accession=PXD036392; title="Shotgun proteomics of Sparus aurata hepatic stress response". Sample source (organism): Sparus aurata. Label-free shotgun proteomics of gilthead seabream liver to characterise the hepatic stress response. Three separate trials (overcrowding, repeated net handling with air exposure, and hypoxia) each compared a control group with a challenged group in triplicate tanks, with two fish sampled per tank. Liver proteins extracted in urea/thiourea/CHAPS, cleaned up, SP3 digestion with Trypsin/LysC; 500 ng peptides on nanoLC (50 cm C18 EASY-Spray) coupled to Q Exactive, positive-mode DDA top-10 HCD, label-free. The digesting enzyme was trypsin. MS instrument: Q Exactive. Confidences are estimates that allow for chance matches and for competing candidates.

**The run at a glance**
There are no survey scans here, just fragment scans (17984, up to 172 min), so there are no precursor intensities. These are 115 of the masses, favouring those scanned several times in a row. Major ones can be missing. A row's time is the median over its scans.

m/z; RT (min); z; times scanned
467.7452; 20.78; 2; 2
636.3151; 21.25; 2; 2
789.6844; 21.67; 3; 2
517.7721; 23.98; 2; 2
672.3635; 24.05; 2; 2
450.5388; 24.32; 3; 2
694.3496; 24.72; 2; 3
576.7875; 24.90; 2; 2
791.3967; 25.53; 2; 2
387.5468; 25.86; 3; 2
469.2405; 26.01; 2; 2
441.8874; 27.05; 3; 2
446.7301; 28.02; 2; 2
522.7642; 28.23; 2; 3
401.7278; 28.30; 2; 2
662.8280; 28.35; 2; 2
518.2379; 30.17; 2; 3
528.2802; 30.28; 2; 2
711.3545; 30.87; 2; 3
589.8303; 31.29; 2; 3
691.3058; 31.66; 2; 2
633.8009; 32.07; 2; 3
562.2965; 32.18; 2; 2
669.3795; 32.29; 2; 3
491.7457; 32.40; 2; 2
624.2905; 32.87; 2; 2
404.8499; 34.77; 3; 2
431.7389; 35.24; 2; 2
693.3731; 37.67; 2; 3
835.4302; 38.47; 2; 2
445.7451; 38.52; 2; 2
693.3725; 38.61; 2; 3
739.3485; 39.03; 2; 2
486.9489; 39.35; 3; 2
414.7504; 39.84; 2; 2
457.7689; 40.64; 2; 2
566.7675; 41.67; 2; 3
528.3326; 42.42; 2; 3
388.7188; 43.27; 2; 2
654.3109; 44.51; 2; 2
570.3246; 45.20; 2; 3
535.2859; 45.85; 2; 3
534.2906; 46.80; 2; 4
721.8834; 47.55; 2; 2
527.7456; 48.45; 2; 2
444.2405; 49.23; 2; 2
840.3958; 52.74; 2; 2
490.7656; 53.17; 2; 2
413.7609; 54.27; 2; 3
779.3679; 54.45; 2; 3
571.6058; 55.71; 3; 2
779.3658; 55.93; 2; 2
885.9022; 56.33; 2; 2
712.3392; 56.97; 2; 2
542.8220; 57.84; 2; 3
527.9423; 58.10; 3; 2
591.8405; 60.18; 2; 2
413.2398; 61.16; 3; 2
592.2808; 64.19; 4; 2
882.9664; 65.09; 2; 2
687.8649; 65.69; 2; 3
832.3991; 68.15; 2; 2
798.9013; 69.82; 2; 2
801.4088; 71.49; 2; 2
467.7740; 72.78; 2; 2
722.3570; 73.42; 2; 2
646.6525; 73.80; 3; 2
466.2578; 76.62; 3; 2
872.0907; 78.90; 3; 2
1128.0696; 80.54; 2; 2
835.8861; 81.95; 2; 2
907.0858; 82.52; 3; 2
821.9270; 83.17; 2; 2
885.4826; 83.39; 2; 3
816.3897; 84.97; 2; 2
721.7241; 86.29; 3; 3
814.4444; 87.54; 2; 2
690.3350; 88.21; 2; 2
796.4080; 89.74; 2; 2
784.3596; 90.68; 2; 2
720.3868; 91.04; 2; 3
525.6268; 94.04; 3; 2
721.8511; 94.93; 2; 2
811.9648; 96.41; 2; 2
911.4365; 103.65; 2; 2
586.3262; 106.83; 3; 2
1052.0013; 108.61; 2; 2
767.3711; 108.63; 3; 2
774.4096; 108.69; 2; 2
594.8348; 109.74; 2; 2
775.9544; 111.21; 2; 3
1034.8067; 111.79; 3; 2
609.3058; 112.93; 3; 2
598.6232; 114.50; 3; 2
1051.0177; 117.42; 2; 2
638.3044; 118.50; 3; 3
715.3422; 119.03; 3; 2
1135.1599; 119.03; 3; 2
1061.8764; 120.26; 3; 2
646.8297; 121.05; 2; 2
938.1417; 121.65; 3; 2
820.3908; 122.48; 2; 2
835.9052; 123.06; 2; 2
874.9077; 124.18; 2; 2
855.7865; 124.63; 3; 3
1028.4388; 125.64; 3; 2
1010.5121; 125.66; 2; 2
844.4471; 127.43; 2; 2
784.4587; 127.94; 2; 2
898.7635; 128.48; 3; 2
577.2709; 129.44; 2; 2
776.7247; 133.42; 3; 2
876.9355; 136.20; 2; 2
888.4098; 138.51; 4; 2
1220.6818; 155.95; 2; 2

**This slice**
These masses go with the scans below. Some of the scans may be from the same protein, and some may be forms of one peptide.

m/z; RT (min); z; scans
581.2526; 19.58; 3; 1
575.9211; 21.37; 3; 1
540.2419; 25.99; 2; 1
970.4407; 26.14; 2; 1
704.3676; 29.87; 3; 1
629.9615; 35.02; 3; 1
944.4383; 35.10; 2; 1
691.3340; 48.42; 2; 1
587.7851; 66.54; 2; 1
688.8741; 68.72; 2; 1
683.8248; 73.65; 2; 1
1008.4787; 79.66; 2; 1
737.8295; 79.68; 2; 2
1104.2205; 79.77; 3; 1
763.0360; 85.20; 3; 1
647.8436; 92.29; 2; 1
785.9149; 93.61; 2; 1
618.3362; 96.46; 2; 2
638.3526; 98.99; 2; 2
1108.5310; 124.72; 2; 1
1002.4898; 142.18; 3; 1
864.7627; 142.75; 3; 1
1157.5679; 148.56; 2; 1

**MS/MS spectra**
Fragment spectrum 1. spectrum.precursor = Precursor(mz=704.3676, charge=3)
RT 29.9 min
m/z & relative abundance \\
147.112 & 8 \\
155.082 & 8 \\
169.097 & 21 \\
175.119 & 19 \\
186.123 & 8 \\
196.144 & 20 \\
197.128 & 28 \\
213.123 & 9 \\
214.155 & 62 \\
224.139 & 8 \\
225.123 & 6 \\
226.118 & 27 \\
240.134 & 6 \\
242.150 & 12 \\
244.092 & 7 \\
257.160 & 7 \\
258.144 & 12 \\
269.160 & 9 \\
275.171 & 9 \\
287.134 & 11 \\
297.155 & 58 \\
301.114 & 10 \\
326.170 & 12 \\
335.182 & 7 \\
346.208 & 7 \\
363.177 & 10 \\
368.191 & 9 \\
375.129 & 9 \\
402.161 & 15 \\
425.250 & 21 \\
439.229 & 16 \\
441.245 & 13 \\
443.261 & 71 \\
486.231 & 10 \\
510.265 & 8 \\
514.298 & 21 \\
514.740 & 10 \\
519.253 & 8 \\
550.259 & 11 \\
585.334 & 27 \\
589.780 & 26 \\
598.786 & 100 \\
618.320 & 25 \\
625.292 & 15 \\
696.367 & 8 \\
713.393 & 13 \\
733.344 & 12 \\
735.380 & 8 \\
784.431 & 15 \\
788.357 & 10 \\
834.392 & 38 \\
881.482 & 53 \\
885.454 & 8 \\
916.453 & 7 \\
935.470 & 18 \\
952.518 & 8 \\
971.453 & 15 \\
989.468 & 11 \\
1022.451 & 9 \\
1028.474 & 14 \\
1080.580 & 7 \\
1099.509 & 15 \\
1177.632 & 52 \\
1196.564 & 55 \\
Peak assignments: y1 147.112, internal-PG 155.082, internal-AP 169.097, a2 214.155, b2-H2O 224.139, b2-NH3 225.123, internal-PGA 226.118, internal-AAP 240.134, b2 242.150, internal-QD 244.092, y2-H2O 257.160, y2-NH3 258.144, y2 275.171, internal-TGQ 287.134, internal-PAQ 297.155, internal-GQD 301.114, b3-NH3 326.170, y3 346.208, internal-APAQ 368.191, internal-TGQD 402.161, y4-H2O 425.250, internal-PAQAA 439.229, y9 2+ 441.245, y4 443.261, b5-H2O 510.265, y5 514.298, y6 585.334, b6-H2O 625.292, y7-NH3 696.367, y7 713.393, y8 784.431, b7-H2O 788.357, y9 881.482, b8-H2O 916.453, y19 2+ 935.470, y10 952.518, y12 1080.580, y13 1177.632
Best candidate: QITGQDYKPGAAPAQAAPAQK
Posterior probability: 0.99
Next best: none in contention
Protein: Bifunctional glutamate/proline--tRNA ligase (EPRS1, A0A671YUF6)

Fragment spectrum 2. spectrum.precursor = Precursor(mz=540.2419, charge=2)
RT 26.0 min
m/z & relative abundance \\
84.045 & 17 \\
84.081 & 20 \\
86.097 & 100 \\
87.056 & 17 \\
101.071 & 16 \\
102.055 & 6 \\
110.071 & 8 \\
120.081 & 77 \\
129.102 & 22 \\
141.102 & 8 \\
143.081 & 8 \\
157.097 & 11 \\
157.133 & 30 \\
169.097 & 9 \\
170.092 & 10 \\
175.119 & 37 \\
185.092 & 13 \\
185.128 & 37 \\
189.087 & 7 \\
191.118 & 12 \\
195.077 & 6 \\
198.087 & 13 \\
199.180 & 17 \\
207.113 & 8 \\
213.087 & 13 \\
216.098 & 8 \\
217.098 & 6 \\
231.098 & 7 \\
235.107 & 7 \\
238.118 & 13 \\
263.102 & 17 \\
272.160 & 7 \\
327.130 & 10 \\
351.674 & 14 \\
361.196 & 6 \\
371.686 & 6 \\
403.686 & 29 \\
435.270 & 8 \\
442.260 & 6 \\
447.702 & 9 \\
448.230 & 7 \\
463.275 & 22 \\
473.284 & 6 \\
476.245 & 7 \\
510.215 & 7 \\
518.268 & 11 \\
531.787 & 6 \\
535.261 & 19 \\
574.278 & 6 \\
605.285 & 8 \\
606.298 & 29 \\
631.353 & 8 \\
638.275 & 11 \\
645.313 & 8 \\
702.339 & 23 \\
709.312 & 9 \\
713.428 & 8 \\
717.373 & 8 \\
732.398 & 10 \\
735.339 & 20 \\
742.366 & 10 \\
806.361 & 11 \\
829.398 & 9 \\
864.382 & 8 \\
Peak assignments: immonium E-H2O 84.045, a2 87.056, immonium E 102.055, y1 175.119, b3-H2O 198.087, b3 216.098, b4-H2O 327.130, y2 361.196, y3 448.230, y4 535.261, y5 606.298, y6 735.339, y7 864.382
Best candidate: GGTEEASSWR
Posterior probability: 0.99
Next best: none in contention
Protein: Eukaryotic translation initiation factor 3 subunit A (EIF3A, A0A671XTV4)

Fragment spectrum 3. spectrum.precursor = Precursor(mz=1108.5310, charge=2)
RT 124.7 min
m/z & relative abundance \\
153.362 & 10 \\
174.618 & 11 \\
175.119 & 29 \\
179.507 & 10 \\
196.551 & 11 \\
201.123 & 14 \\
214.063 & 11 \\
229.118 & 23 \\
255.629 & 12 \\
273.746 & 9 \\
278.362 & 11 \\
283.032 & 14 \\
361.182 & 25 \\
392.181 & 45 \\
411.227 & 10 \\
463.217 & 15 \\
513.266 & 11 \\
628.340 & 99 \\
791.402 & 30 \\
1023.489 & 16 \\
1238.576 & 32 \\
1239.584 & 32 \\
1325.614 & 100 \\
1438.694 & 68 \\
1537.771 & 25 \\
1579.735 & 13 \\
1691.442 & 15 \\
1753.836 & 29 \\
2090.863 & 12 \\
Peak assignments: none
Best candidate: none found

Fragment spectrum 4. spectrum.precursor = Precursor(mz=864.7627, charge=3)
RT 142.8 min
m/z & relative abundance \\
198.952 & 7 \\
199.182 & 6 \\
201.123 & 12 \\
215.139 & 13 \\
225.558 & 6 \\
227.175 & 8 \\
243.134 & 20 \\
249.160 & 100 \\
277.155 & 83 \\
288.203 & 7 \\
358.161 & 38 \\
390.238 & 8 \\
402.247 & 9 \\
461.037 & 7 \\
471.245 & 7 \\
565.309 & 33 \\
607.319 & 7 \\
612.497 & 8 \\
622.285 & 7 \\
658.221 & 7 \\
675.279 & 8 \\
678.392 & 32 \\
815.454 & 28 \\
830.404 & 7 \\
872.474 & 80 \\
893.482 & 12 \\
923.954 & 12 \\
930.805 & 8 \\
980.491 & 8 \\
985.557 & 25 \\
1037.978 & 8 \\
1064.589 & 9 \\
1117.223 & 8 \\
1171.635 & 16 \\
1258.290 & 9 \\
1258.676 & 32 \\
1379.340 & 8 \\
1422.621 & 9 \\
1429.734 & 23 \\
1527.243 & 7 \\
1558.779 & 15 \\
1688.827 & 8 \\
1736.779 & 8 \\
Peak assignments: internal-LL-CO 199.182, internal-LE-CO 215.139, internal-LL 227.175, internal-LE 243.134, a2 249.160, b2 277.155, y2 288.203, internal-LED 358.161, b3 390.238, y3 402.247, internal-LLED 471.245, y4 565.309, y5 678.392, y6 815.454, y7 872.474, y8 985.557, y9 1171.635, y10 1258.676, y12 1429.734, y13 1558.779
Best candidate: YLLEDIGTEEGNSWLGHIYNLR
Posterior probability: 0.99
Next best: none in contention
Protein: Interferon-induced protein with tetratricopeptide repeats 1-like (LOC115590993, A0A671URK2)

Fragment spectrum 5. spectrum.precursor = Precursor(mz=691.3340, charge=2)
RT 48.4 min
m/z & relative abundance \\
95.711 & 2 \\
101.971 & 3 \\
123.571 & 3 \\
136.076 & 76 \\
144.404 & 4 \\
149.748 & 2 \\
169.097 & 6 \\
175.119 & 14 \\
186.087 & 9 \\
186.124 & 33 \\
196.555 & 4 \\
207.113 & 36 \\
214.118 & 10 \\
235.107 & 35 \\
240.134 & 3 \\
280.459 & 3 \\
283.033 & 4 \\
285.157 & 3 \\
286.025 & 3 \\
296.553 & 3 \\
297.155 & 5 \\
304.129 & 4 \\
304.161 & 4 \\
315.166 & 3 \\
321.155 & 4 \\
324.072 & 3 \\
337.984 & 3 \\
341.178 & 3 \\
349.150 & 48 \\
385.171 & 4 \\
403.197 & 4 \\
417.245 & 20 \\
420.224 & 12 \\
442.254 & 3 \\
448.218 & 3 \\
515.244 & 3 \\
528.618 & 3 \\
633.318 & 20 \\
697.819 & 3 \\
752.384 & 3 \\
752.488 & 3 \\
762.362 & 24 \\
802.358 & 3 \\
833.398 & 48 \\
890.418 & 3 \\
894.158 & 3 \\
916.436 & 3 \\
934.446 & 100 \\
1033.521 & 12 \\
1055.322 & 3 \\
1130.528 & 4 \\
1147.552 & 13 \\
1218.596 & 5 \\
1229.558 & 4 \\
Peak assignments: immonium Y 136.076, y1 175.119, internal-AN 186.087, internal-NV-CO 186.124, a2 207.113, internal-NV 214.118, b2 235.107, internal-ANV 285.157, internal-NVT-H2O 297.155, y2 304.161, internal-NVT 315.166, a3 321.155, b3 349.150, y3 417.245, a4 420.224, b4 448.218, y4-NH3 515.244, y5 633.318, y6 762.362, y7 833.398, y8-H2O 916.436, y8 934.446, y9 1033.521, y10-NH3 1130.528, y10 1147.552, y11 1218.596
Best candidate: YANVTAETDLER
Posterior probability: 0.75
Next best: something unlisted, 0.25

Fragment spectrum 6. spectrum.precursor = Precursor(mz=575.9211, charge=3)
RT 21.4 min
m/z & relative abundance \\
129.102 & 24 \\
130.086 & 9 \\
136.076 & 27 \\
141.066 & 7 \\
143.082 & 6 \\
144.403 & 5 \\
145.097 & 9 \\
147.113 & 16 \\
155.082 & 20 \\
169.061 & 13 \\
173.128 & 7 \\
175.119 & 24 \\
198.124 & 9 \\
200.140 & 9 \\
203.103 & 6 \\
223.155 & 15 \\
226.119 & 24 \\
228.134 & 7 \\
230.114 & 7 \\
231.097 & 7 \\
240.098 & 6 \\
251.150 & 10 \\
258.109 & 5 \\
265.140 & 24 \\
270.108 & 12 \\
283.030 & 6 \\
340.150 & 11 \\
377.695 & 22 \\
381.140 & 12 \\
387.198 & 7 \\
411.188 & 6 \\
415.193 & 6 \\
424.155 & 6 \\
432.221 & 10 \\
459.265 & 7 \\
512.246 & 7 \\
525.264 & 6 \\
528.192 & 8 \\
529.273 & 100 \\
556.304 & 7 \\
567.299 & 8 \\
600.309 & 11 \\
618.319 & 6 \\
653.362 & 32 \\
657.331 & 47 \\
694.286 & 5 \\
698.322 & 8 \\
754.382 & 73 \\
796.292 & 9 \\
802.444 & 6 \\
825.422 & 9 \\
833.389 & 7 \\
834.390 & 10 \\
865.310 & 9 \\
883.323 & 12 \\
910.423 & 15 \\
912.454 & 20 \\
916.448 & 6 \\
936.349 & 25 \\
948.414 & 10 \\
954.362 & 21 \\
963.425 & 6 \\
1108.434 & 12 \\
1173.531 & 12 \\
Peak assignments: internal-PG 155.082, b2-H2O 169.061, y1 175.119, internal-PQ-CO 198.124, internal-TE-CO 203.103, internal-PQ 226.119, internal-QE-CO 230.114, internal-TE 231.097, internal-QE-H2O 240.098, internal-QE 258.109, y4 2+ 265.140, b3-H2O 270.108, y7 2+ 377.695, y3-NH3 415.193, y3 432.221, y4-NH3 512.246, y10 2+ 525.264, b5-H2O 528.192, y4 529.273, y5 600.309, y6 657.331, y7 754.382, b7-H2O 796.292, y8 825.422, b8-H2O 883.323, y9 912.454, b9-H2O 954.362, b11-H2O 1108.434
Best candidate: EGTEEMHSAPGAPQER
Posterior probability: 0.99
Next best: none in contention
Protein: Golgin B1 (golgb1, A0A671VXN4)

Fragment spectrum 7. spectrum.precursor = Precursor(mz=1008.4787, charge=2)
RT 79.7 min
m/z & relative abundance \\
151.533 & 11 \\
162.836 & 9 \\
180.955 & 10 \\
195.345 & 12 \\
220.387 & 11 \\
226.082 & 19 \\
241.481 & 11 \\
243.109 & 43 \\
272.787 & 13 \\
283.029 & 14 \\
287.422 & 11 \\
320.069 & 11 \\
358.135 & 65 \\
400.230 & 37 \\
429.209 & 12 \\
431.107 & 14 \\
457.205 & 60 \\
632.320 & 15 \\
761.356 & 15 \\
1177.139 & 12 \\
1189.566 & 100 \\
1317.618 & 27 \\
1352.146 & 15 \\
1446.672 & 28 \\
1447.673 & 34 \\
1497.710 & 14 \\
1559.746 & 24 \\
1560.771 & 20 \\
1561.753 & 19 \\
Peak assignments: b2-NH3 226.082, b2 243.109, b3 358.135, y3 400.230, a4 429.209, b4 457.205, y5 632.320, y6 761.356, y10 1189.566, y11 1317.618, y12 1446.672, y12 13C 1447.673, y13 1559.746
Best candidate: NQDVIEQPMTVETMPQR
Posterior probability: 0.99
Next best: none in contention
Protein: Arylsulfatase D (ARSD, A0A671Z4E4)

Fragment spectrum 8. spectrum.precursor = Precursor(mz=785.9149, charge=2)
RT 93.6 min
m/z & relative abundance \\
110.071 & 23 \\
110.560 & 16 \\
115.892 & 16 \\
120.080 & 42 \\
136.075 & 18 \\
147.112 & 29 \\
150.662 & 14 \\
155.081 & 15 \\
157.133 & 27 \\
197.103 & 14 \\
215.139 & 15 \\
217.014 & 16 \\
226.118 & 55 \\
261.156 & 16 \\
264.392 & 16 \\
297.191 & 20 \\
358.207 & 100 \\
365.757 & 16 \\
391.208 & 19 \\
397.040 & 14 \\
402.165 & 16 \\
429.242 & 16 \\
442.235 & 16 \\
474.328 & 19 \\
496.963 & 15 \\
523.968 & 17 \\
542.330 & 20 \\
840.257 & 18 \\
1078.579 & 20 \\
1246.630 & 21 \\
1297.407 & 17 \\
Peak assignments: immonium F 120.080, y1 147.112, b2 155.081, b3 226.118, y3 261.156, y4 358.207, y5 429.242, y6 542.330, y12 1246.630
Best candidate: PGAVDFSNQLLAPGGK
Posterior probability: 0.99
Next best: none in contention
Protein: Eukaryotic translation initiation factor 4 gamma, 1a (EIF4G1, A0A671UT41)

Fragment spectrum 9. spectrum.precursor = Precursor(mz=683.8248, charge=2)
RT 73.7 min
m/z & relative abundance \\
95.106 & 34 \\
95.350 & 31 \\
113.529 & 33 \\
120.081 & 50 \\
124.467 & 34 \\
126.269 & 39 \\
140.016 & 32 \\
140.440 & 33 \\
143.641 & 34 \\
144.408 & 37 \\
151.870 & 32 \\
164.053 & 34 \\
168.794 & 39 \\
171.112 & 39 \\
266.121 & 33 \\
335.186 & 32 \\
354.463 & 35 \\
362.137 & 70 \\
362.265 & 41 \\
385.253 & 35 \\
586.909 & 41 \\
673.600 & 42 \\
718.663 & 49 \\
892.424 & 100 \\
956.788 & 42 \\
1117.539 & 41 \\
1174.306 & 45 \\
Peak assignments: immonium F 120.081, b3 362.137, y8 892.424
Best candidate: DVM[Oxidation]LPTGSFNNR
Posterior probability: 0.60
Next best: something unlisted, 0.40
Protein: 2,4-dienoyl-CoA reductase [(3E)-enoyl-CoA-producing], mitochondrial (DECR1, A0A671UXB6), if the peptide is right

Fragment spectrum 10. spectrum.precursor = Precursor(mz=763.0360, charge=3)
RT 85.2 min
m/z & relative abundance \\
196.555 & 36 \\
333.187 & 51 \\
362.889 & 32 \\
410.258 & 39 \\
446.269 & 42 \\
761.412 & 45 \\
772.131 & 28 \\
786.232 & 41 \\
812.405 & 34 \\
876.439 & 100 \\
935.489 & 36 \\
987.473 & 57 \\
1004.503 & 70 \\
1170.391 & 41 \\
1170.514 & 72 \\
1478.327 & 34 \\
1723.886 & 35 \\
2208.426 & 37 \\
Peak assignments: y3 333.187, y4 446.269, y7 761.412, b7 812.405, y8 876.439, y9-NH3 987.473, y9 1004.503, b10 1170.514
Best candidate: VDSRPWADQDLQDDTVISAR
Posterior probability: 0.90
Next best: none in contention
Protein: iodotyrosine deiodinase (IYD, A0A671WAA7)

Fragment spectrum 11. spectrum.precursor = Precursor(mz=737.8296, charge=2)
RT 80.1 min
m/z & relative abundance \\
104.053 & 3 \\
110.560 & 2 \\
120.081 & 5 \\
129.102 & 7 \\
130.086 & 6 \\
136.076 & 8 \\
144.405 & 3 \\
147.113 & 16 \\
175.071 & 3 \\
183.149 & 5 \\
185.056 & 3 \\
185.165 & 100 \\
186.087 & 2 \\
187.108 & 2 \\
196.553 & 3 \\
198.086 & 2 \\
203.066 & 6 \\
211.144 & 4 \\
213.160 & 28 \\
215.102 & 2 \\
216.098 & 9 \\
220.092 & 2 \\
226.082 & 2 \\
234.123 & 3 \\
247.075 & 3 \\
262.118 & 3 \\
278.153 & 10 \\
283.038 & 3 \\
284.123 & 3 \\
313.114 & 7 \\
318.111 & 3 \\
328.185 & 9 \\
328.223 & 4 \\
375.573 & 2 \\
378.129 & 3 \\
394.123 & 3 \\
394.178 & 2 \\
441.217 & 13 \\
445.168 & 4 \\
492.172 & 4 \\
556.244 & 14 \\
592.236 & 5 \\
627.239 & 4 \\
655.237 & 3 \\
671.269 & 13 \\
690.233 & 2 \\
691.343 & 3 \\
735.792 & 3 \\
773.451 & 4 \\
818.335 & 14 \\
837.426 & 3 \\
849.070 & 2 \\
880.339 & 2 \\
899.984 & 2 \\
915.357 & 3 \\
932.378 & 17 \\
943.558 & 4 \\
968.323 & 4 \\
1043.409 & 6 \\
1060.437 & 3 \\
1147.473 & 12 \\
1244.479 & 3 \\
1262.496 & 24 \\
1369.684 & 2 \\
Peak assignments: immonium M 104.053, immonium F 120.081, y1-H2O 129.102, y1-NH3 130.086, immonium Y 136.076, y1 147.113, internal-DS-CO 175.071, internal-DS-H2O 185.056, a2 185.165, internal-VD-CO 187.108, internal-SQ-H2O 198.086, internal-DS 203.066, b2 213.160, internal-VD 215.102, internal-SQ 216.098, internal-NF-CO 234.123, internal-NF 262.118, y2 278.153, b3 328.185, internal-FDD 378.129, internal-DDY 394.123, y3 441.217, internal-DSQN 445.168, internal-NFDD 492.172, y4 556.244, y5 671.269, y6 818.335, y7-NH3 915.357, y7 932.378, y8-NH3 1043.409, y8 1060.437, y9 1147.473, y10-H2O 1244.479, y10 1262.496
Best candidate: LVDSQNFDDYMK
Posterior probability: 0.99
Next best: none in contention
Protein: Cellular retinoic acid-binding protein 1 (FABP7, A0A671TSV1)

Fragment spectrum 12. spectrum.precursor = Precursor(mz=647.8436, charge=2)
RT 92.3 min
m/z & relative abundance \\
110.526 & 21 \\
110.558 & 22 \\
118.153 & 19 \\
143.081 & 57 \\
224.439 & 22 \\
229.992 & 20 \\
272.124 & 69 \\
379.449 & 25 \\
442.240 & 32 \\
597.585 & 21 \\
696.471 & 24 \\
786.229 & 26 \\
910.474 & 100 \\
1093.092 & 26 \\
Peak assignments: b2 143.081, b3 272.124, y7 910.474
Best candidate: AAEIPIQSFYR
Posterior probability: 0.90
Next best: none in contention
Protein: Interferon-induced protein with tetratricopeptide repeats 1-like (LOC115590993, A0A671URK2)

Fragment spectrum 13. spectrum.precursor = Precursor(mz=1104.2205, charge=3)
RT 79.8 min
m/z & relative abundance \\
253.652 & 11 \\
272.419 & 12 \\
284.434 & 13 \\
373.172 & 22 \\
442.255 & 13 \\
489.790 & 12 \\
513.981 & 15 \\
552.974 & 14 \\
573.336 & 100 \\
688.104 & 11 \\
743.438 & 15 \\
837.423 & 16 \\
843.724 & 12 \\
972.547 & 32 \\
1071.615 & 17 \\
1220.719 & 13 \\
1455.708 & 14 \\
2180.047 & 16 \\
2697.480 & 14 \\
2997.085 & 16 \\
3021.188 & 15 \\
Peak assignments: b4-H2O 373.172, y5 573.336, y7 743.438, y9 972.547, y10 1071.615, b15 1455.708
Best candidate: STTTPTPPQASTADVSPAQTNGEVTQAVPTVTR
Posterior probability: 0.60
Next best: something unlisted, 0.40
Protein: Eukaryotic translation initiation factor 4 gamma, 1a (EIF4G1, A0A671UT41), if the peptide is right

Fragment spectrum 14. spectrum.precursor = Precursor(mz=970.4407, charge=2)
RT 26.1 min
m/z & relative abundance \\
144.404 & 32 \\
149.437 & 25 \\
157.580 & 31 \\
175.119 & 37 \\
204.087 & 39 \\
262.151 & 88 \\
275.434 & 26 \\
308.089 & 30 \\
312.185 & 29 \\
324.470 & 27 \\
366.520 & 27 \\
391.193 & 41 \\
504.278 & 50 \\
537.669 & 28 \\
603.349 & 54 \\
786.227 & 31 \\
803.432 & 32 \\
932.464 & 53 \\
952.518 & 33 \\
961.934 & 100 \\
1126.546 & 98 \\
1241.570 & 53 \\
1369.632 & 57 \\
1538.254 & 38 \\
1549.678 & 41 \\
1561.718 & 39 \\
Peak assignments: y1 175.119, y2 262.151, y3 391.193, y4 504.278, y5 603.349, y7 803.432, y8 932.464, precursor-NH3 2+ 961.934, y10 1126.546, y11 1241.570, y12 1369.632, b15 1549.678
Best candidate: SSGPNQQDGHEAEVIESR
Posterior probability: 0.99
Next best: none in contention
Protein: Perilipin (PLIN2, A0A671YVB0)

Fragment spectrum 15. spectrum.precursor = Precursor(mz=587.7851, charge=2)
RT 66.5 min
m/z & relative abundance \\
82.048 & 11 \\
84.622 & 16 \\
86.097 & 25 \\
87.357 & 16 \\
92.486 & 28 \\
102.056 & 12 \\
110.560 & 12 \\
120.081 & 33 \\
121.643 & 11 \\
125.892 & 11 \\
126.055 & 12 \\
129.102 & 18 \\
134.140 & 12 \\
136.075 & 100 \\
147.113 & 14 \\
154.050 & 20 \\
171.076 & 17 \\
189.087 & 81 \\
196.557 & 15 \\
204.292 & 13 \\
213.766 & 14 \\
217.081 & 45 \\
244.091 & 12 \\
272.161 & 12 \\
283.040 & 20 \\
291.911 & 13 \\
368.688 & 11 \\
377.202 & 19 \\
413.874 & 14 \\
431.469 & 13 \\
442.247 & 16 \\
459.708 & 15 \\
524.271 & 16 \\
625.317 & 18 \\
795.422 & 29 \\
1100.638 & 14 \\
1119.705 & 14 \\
Peak assignments: immonium L/I 86.097, immonium E 102.056, immonium F 120.081, y1-H2O 129.102, immonium Y 136.075, y1 147.113, a2 189.087, b2 217.081, internal-GLT 272.161, y3 377.202, y4 524.271, y5 625.317, y7 795.422
Best candidate: SEYGLTFTEK
Posterior probability: 0.99
Next best: none in contention
Protein: Non-selective voltage-gated ion channel VDAC2 (VDAC2, A0A671X7H7)

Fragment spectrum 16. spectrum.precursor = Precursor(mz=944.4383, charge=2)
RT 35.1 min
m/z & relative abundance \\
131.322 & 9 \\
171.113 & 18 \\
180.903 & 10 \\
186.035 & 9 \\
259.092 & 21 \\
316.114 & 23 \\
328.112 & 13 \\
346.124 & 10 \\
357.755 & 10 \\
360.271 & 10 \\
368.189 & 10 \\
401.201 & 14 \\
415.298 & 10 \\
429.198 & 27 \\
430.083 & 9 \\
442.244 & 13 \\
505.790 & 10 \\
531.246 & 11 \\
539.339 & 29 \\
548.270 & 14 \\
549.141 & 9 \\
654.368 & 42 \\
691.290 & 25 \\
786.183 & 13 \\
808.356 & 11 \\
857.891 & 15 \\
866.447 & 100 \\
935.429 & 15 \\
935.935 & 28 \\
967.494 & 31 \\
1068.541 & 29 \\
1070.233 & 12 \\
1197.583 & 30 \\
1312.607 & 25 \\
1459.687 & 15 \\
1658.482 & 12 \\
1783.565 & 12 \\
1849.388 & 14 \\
Peak assignments: b2 171.113, internal-EE 259.092, internal-GEE 316.114, internal-PDD 328.112, internal-DET 346.124, a4 401.201, b4 429.198, y4 539.339, y5 654.368, b6 691.290, y7 866.447, precursor-H2O 2+ 935.429, precursor-H2O 2+ 13C 935.935, y8 967.494, y9 1068.541, y10 1197.583, y11 1312.607, y12 1459.687
Best candidate: LGEEFDETTPDDRHVK
Posterior probability: 0.99
Next best: none in contention
Protein: Cellular retinoic acid-binding protein 1 (FABP7, A0A671TSV1)

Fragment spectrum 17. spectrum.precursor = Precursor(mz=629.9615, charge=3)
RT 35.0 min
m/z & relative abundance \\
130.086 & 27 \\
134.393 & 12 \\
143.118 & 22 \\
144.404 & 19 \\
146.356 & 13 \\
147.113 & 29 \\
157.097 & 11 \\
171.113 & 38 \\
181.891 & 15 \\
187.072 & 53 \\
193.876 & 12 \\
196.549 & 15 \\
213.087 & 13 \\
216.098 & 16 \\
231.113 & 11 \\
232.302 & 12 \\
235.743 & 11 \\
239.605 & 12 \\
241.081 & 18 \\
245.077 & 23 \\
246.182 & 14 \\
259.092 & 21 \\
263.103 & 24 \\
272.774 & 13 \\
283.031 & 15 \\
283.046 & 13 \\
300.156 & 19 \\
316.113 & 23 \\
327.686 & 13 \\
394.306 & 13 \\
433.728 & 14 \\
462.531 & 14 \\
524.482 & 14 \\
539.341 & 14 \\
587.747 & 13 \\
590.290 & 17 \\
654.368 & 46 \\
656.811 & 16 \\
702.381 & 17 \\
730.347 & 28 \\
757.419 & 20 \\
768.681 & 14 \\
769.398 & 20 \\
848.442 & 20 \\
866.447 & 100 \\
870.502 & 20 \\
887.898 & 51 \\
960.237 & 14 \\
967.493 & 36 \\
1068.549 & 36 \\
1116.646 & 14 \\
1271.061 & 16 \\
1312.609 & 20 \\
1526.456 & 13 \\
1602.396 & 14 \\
Same neutral mass as scan 16, in a different charge state and at about the same time. Recurring here: that scan's b2, y4, y5, y7, y8, y9 and y11.
Peak assignments: y1-NH3 130.086, a2 143.118, y1 147.113, b2 171.113, internal-GE 187.072, internal-PD 213.087, internal-EE-H2O 241.081, internal-DE 245.077, y2 246.182, internal-EE 259.092, internal-FD 263.103, b3 300.156, internal-GEE 316.113, y5 2+ 327.686, y7 2+ 433.728, y4 539.341, y10-H2O 2+ 590.290, y5 654.368, y11 2+ 656.811, y12 2+ 730.347, y6 769.398, y7-H2O 848.442, y7 866.447, y15 2+ 887.898, y8 967.493, y9 1068.549, y11 1312.609
Best candidate: LGEEFDETTPDDRHVK
Posterior probability: 0.99
Next best: none in contention
Protein: Cellular retinoic acid-binding protein 1 (FABP7, A0A671TSV1)

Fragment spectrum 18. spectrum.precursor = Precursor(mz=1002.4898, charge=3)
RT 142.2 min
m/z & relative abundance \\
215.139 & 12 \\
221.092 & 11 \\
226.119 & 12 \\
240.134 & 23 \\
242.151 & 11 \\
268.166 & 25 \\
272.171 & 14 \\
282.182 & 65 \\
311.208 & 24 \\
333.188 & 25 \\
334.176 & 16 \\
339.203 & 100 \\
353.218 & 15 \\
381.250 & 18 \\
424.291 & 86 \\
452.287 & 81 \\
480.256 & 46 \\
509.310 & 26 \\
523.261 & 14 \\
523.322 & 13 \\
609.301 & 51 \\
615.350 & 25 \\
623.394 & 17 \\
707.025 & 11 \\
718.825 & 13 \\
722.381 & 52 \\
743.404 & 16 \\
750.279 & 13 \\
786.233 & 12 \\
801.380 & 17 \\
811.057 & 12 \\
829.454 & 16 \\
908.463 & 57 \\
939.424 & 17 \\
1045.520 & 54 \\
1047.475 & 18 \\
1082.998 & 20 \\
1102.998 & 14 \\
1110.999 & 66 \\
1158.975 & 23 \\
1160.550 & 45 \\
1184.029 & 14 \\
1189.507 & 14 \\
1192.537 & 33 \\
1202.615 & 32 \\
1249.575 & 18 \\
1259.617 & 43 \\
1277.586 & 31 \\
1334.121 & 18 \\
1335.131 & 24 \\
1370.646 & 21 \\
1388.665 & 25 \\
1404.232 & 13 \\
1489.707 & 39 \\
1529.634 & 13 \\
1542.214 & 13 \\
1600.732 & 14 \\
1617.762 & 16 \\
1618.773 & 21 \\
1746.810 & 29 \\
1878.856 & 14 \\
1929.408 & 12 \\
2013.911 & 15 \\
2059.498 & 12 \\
Peak assignments: internal-YG 221.092, internal-APA 240.134, internal-ALG 242.151, b3 268.166, internal-PAL 282.182, a4 311.208, y3 333.188, internal-GLY 334.176, b4 339.203, internal-APAL 353.218, a5 424.291, b5 452.287, y4 480.256, b6 509.310, y8 2+ 523.261, y5 609.301, internal-PALGLY 615.350, y6 722.381, y7 908.463, y15 2+ 939.424, y8 1045.520, y19 2+ 1110.999, y9 1160.550, y20-NH3 2+ 1184.029, y20 2+ 1192.537, y10 1259.617, y22 2+ 1277.586, y23 2+ 1334.121, y11-H2O 1370.646, y12 1489.707, y13-NH3 1600.732
Best candidate: VAPALGLYGANTMEQTEVDHWLEFSAR
Posterior probability: 0.99
Next best: none in contention
Protein: Bifunctional glutamate/proline--tRNA ligase (EPRS1, A0A671YUF6)

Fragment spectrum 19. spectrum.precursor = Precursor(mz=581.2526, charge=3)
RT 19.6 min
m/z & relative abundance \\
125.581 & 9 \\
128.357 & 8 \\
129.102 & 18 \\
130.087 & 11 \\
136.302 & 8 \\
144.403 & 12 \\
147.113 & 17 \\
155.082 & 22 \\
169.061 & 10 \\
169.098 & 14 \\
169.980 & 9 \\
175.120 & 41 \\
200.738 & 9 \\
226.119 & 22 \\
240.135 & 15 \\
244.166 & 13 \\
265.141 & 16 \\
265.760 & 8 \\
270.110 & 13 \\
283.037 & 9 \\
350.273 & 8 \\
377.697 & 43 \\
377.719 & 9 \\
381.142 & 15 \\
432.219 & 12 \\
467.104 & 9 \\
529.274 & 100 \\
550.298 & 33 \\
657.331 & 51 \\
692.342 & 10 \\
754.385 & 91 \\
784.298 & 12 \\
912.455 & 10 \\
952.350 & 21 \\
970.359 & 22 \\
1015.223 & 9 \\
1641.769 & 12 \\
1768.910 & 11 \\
Relative to scan 6, the neutral mass is about 15.99 Da heavier. The peaks in common include scan 6's y1, y3, y4, y4 2+, y6, y7, y7 2+ and y9.
Peak assignments: internal-PG 155.082, b2-H2O 169.061, internal-AP 169.098, y1 175.120, internal-PQ 226.119, y4 2+ 265.141, b3-H2O 270.110, y7 2+ 377.697, y3 432.219, y4 529.274, y6 657.331, y7 754.385, y9 912.455, b9-H2O 970.359
Best candidate: EGTEEM[Oxidation]HSAPGAPQER
Posterior probability: 0.90
Next best: none in contention
Protein: Golgin B1 (golgb1, A0A671VXN4)

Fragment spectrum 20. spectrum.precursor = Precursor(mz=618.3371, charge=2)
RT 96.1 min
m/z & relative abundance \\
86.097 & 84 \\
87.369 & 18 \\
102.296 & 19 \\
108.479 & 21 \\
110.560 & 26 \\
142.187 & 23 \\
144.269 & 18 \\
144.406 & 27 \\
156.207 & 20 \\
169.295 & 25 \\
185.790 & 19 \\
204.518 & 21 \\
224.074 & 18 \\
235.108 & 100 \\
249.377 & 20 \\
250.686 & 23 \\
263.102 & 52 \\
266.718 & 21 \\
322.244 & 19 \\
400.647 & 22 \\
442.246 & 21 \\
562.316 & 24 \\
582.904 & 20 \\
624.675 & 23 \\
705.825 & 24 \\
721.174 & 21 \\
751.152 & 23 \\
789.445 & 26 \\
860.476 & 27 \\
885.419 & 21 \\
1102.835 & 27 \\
Peak assignments: immonium L/I 86.097, a2 235.108, b2 263.102, y6 562.316, y9 789.445, y10 860.476
Best candidate: DFLAGGISAAVSK
Posterior probability: 0.90
Next best: none in contention
Protein: ADP/ATP translocase (si:dkey-251i10.1, A0A671YVT8)

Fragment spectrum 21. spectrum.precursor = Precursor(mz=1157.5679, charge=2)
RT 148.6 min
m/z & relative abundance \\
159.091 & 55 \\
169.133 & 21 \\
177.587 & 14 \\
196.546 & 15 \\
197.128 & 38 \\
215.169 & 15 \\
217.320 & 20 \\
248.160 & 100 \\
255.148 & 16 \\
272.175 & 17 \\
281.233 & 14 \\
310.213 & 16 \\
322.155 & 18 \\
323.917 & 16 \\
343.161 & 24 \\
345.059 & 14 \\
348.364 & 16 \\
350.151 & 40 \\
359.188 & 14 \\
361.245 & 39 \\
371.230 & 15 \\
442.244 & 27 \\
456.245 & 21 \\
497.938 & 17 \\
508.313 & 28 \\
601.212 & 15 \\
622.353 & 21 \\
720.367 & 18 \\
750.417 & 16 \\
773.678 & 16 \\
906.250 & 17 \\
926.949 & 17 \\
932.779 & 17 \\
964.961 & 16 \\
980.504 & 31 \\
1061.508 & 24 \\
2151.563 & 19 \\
Peak assignments: none
Best candidate: not identified

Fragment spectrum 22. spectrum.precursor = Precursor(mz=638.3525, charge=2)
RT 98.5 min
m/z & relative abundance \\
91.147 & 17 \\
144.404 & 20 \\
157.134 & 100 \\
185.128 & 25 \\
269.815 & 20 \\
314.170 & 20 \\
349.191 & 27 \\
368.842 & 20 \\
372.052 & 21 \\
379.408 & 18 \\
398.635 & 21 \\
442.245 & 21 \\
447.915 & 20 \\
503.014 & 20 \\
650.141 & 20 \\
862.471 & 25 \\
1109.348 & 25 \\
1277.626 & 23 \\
Peak assignments: a2 157.134, b2 185.128, internal-LAE 314.170, y3 349.191, y8 862.471
Best candidate: AITGASLAEIMAK
Posterior probability: 0.90
Next best: none in contention
Protein: Large ribosomal subunit protein eL24 (RPL24, A0A671V7J4)

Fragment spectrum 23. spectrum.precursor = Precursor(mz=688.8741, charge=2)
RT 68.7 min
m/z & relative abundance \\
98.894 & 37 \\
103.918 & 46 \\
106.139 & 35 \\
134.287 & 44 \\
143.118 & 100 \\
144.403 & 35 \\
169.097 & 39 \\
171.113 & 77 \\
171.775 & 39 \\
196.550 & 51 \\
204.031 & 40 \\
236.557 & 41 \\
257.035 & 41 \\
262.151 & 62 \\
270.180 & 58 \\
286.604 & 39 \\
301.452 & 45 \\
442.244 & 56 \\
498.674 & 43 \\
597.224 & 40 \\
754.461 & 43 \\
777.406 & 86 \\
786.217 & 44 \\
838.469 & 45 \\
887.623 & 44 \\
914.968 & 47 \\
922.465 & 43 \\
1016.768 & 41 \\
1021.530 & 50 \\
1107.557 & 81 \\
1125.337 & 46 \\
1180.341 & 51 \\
Peak assignments: a2 143.118, b2 171.113, y2 262.151, b3 270.180, y7 777.406, y11 1107.557
Best candidate: AVVSGSVSTVLDSR
Posterior probability: 0.90
Next best: none in contention
Protein: Perilipin (PLIN2, A0A671YVB0)

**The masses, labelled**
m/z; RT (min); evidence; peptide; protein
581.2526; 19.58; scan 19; EGTEEM[Oxidation]HSAPGAPQER; golgb1
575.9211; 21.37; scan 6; EGTEEMHSAPGAPQER; golgb1
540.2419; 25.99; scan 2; GGTEEASSWR; EIF3A
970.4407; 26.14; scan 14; SSGPNQQDGHEAEVIESR; PLIN2
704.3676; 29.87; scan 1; QITGQDYKPGAAPAQAAPAQK; EPRS1
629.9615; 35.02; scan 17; LGEEFDETTPDDRHVK; FABP7
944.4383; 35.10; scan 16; LGEEFDETTPDDRHVK; FABP7
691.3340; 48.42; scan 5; YANVTAETDLER (uncertain); -
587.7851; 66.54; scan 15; SEYGLTFTEK; VDAC2
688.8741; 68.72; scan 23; AVVSGSVSTVLDSR; PLIN2
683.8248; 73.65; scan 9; DVM[Oxidation]LPTGSFNNR (uncertain); DECR1, if the peptide is right
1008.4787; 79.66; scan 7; NQDVIEQPMTVETMPQR; ARSD
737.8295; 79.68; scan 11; LVDSQNFDDYMK; FABP7
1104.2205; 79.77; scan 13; STTTPTPPQASTADVSPAQTNGEVTQAVPTVTR (uncertain); EIF4G1, if the peptide is right
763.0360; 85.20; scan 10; VDSRPWADQDLQDDTVISAR; IYD
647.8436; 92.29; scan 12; AAEIPIQSFYR; Interferon-induced protein with tetratricopeptide repeats 1-like (A0A671URK2)
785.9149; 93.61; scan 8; PGAVDFSNQLLAPGGK; EIF4G1
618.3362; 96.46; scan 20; DFLAGGISAAVSK; si:dkey-251i10.1
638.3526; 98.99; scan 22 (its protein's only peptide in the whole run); AITGASLAEIMAK; RPL24 (rests on one peptide)
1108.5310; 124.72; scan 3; unknown; -
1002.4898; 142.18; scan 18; VAPALGLYGANTMEQTEVDHWLEFSAR; EPRS1
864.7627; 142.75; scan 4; YLLEDIGTEEGNSWLGHIYNLR; Interferon-induced protein with tetratricopeptide repeats 1-like (A0A671URK2)
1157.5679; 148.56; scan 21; unknown; -

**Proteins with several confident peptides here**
- Scans 1 and 18: 2 peptides of Bifunctional glutamate/proline--tRNA ligase (EPRS1, A0A671YUF6). These scans cover residues 60-86 and 949-969 of its 1675 residues.
- Scans 4 and 12: 2 peptides of Interferon-induced protein with tetratricopeptide repeats 1-like (LOC115590993, A0A671URK2). These scans cover residues 34-55 and 394-404 of its 436 residues.
- Scans 11, 16 and 17: 2 peptides of Cellular retinoic acid-binding protein 1 (FABP7, A0A671TSV1). These scans cover residues 11-22 and 67-82 of its 132 residues.
- Scans 14 and 23: 2 peptides of Perilipin (PLIN2, A0A671YVB0). These scans cover residues 154-167 and 285-302 of its 447 residues.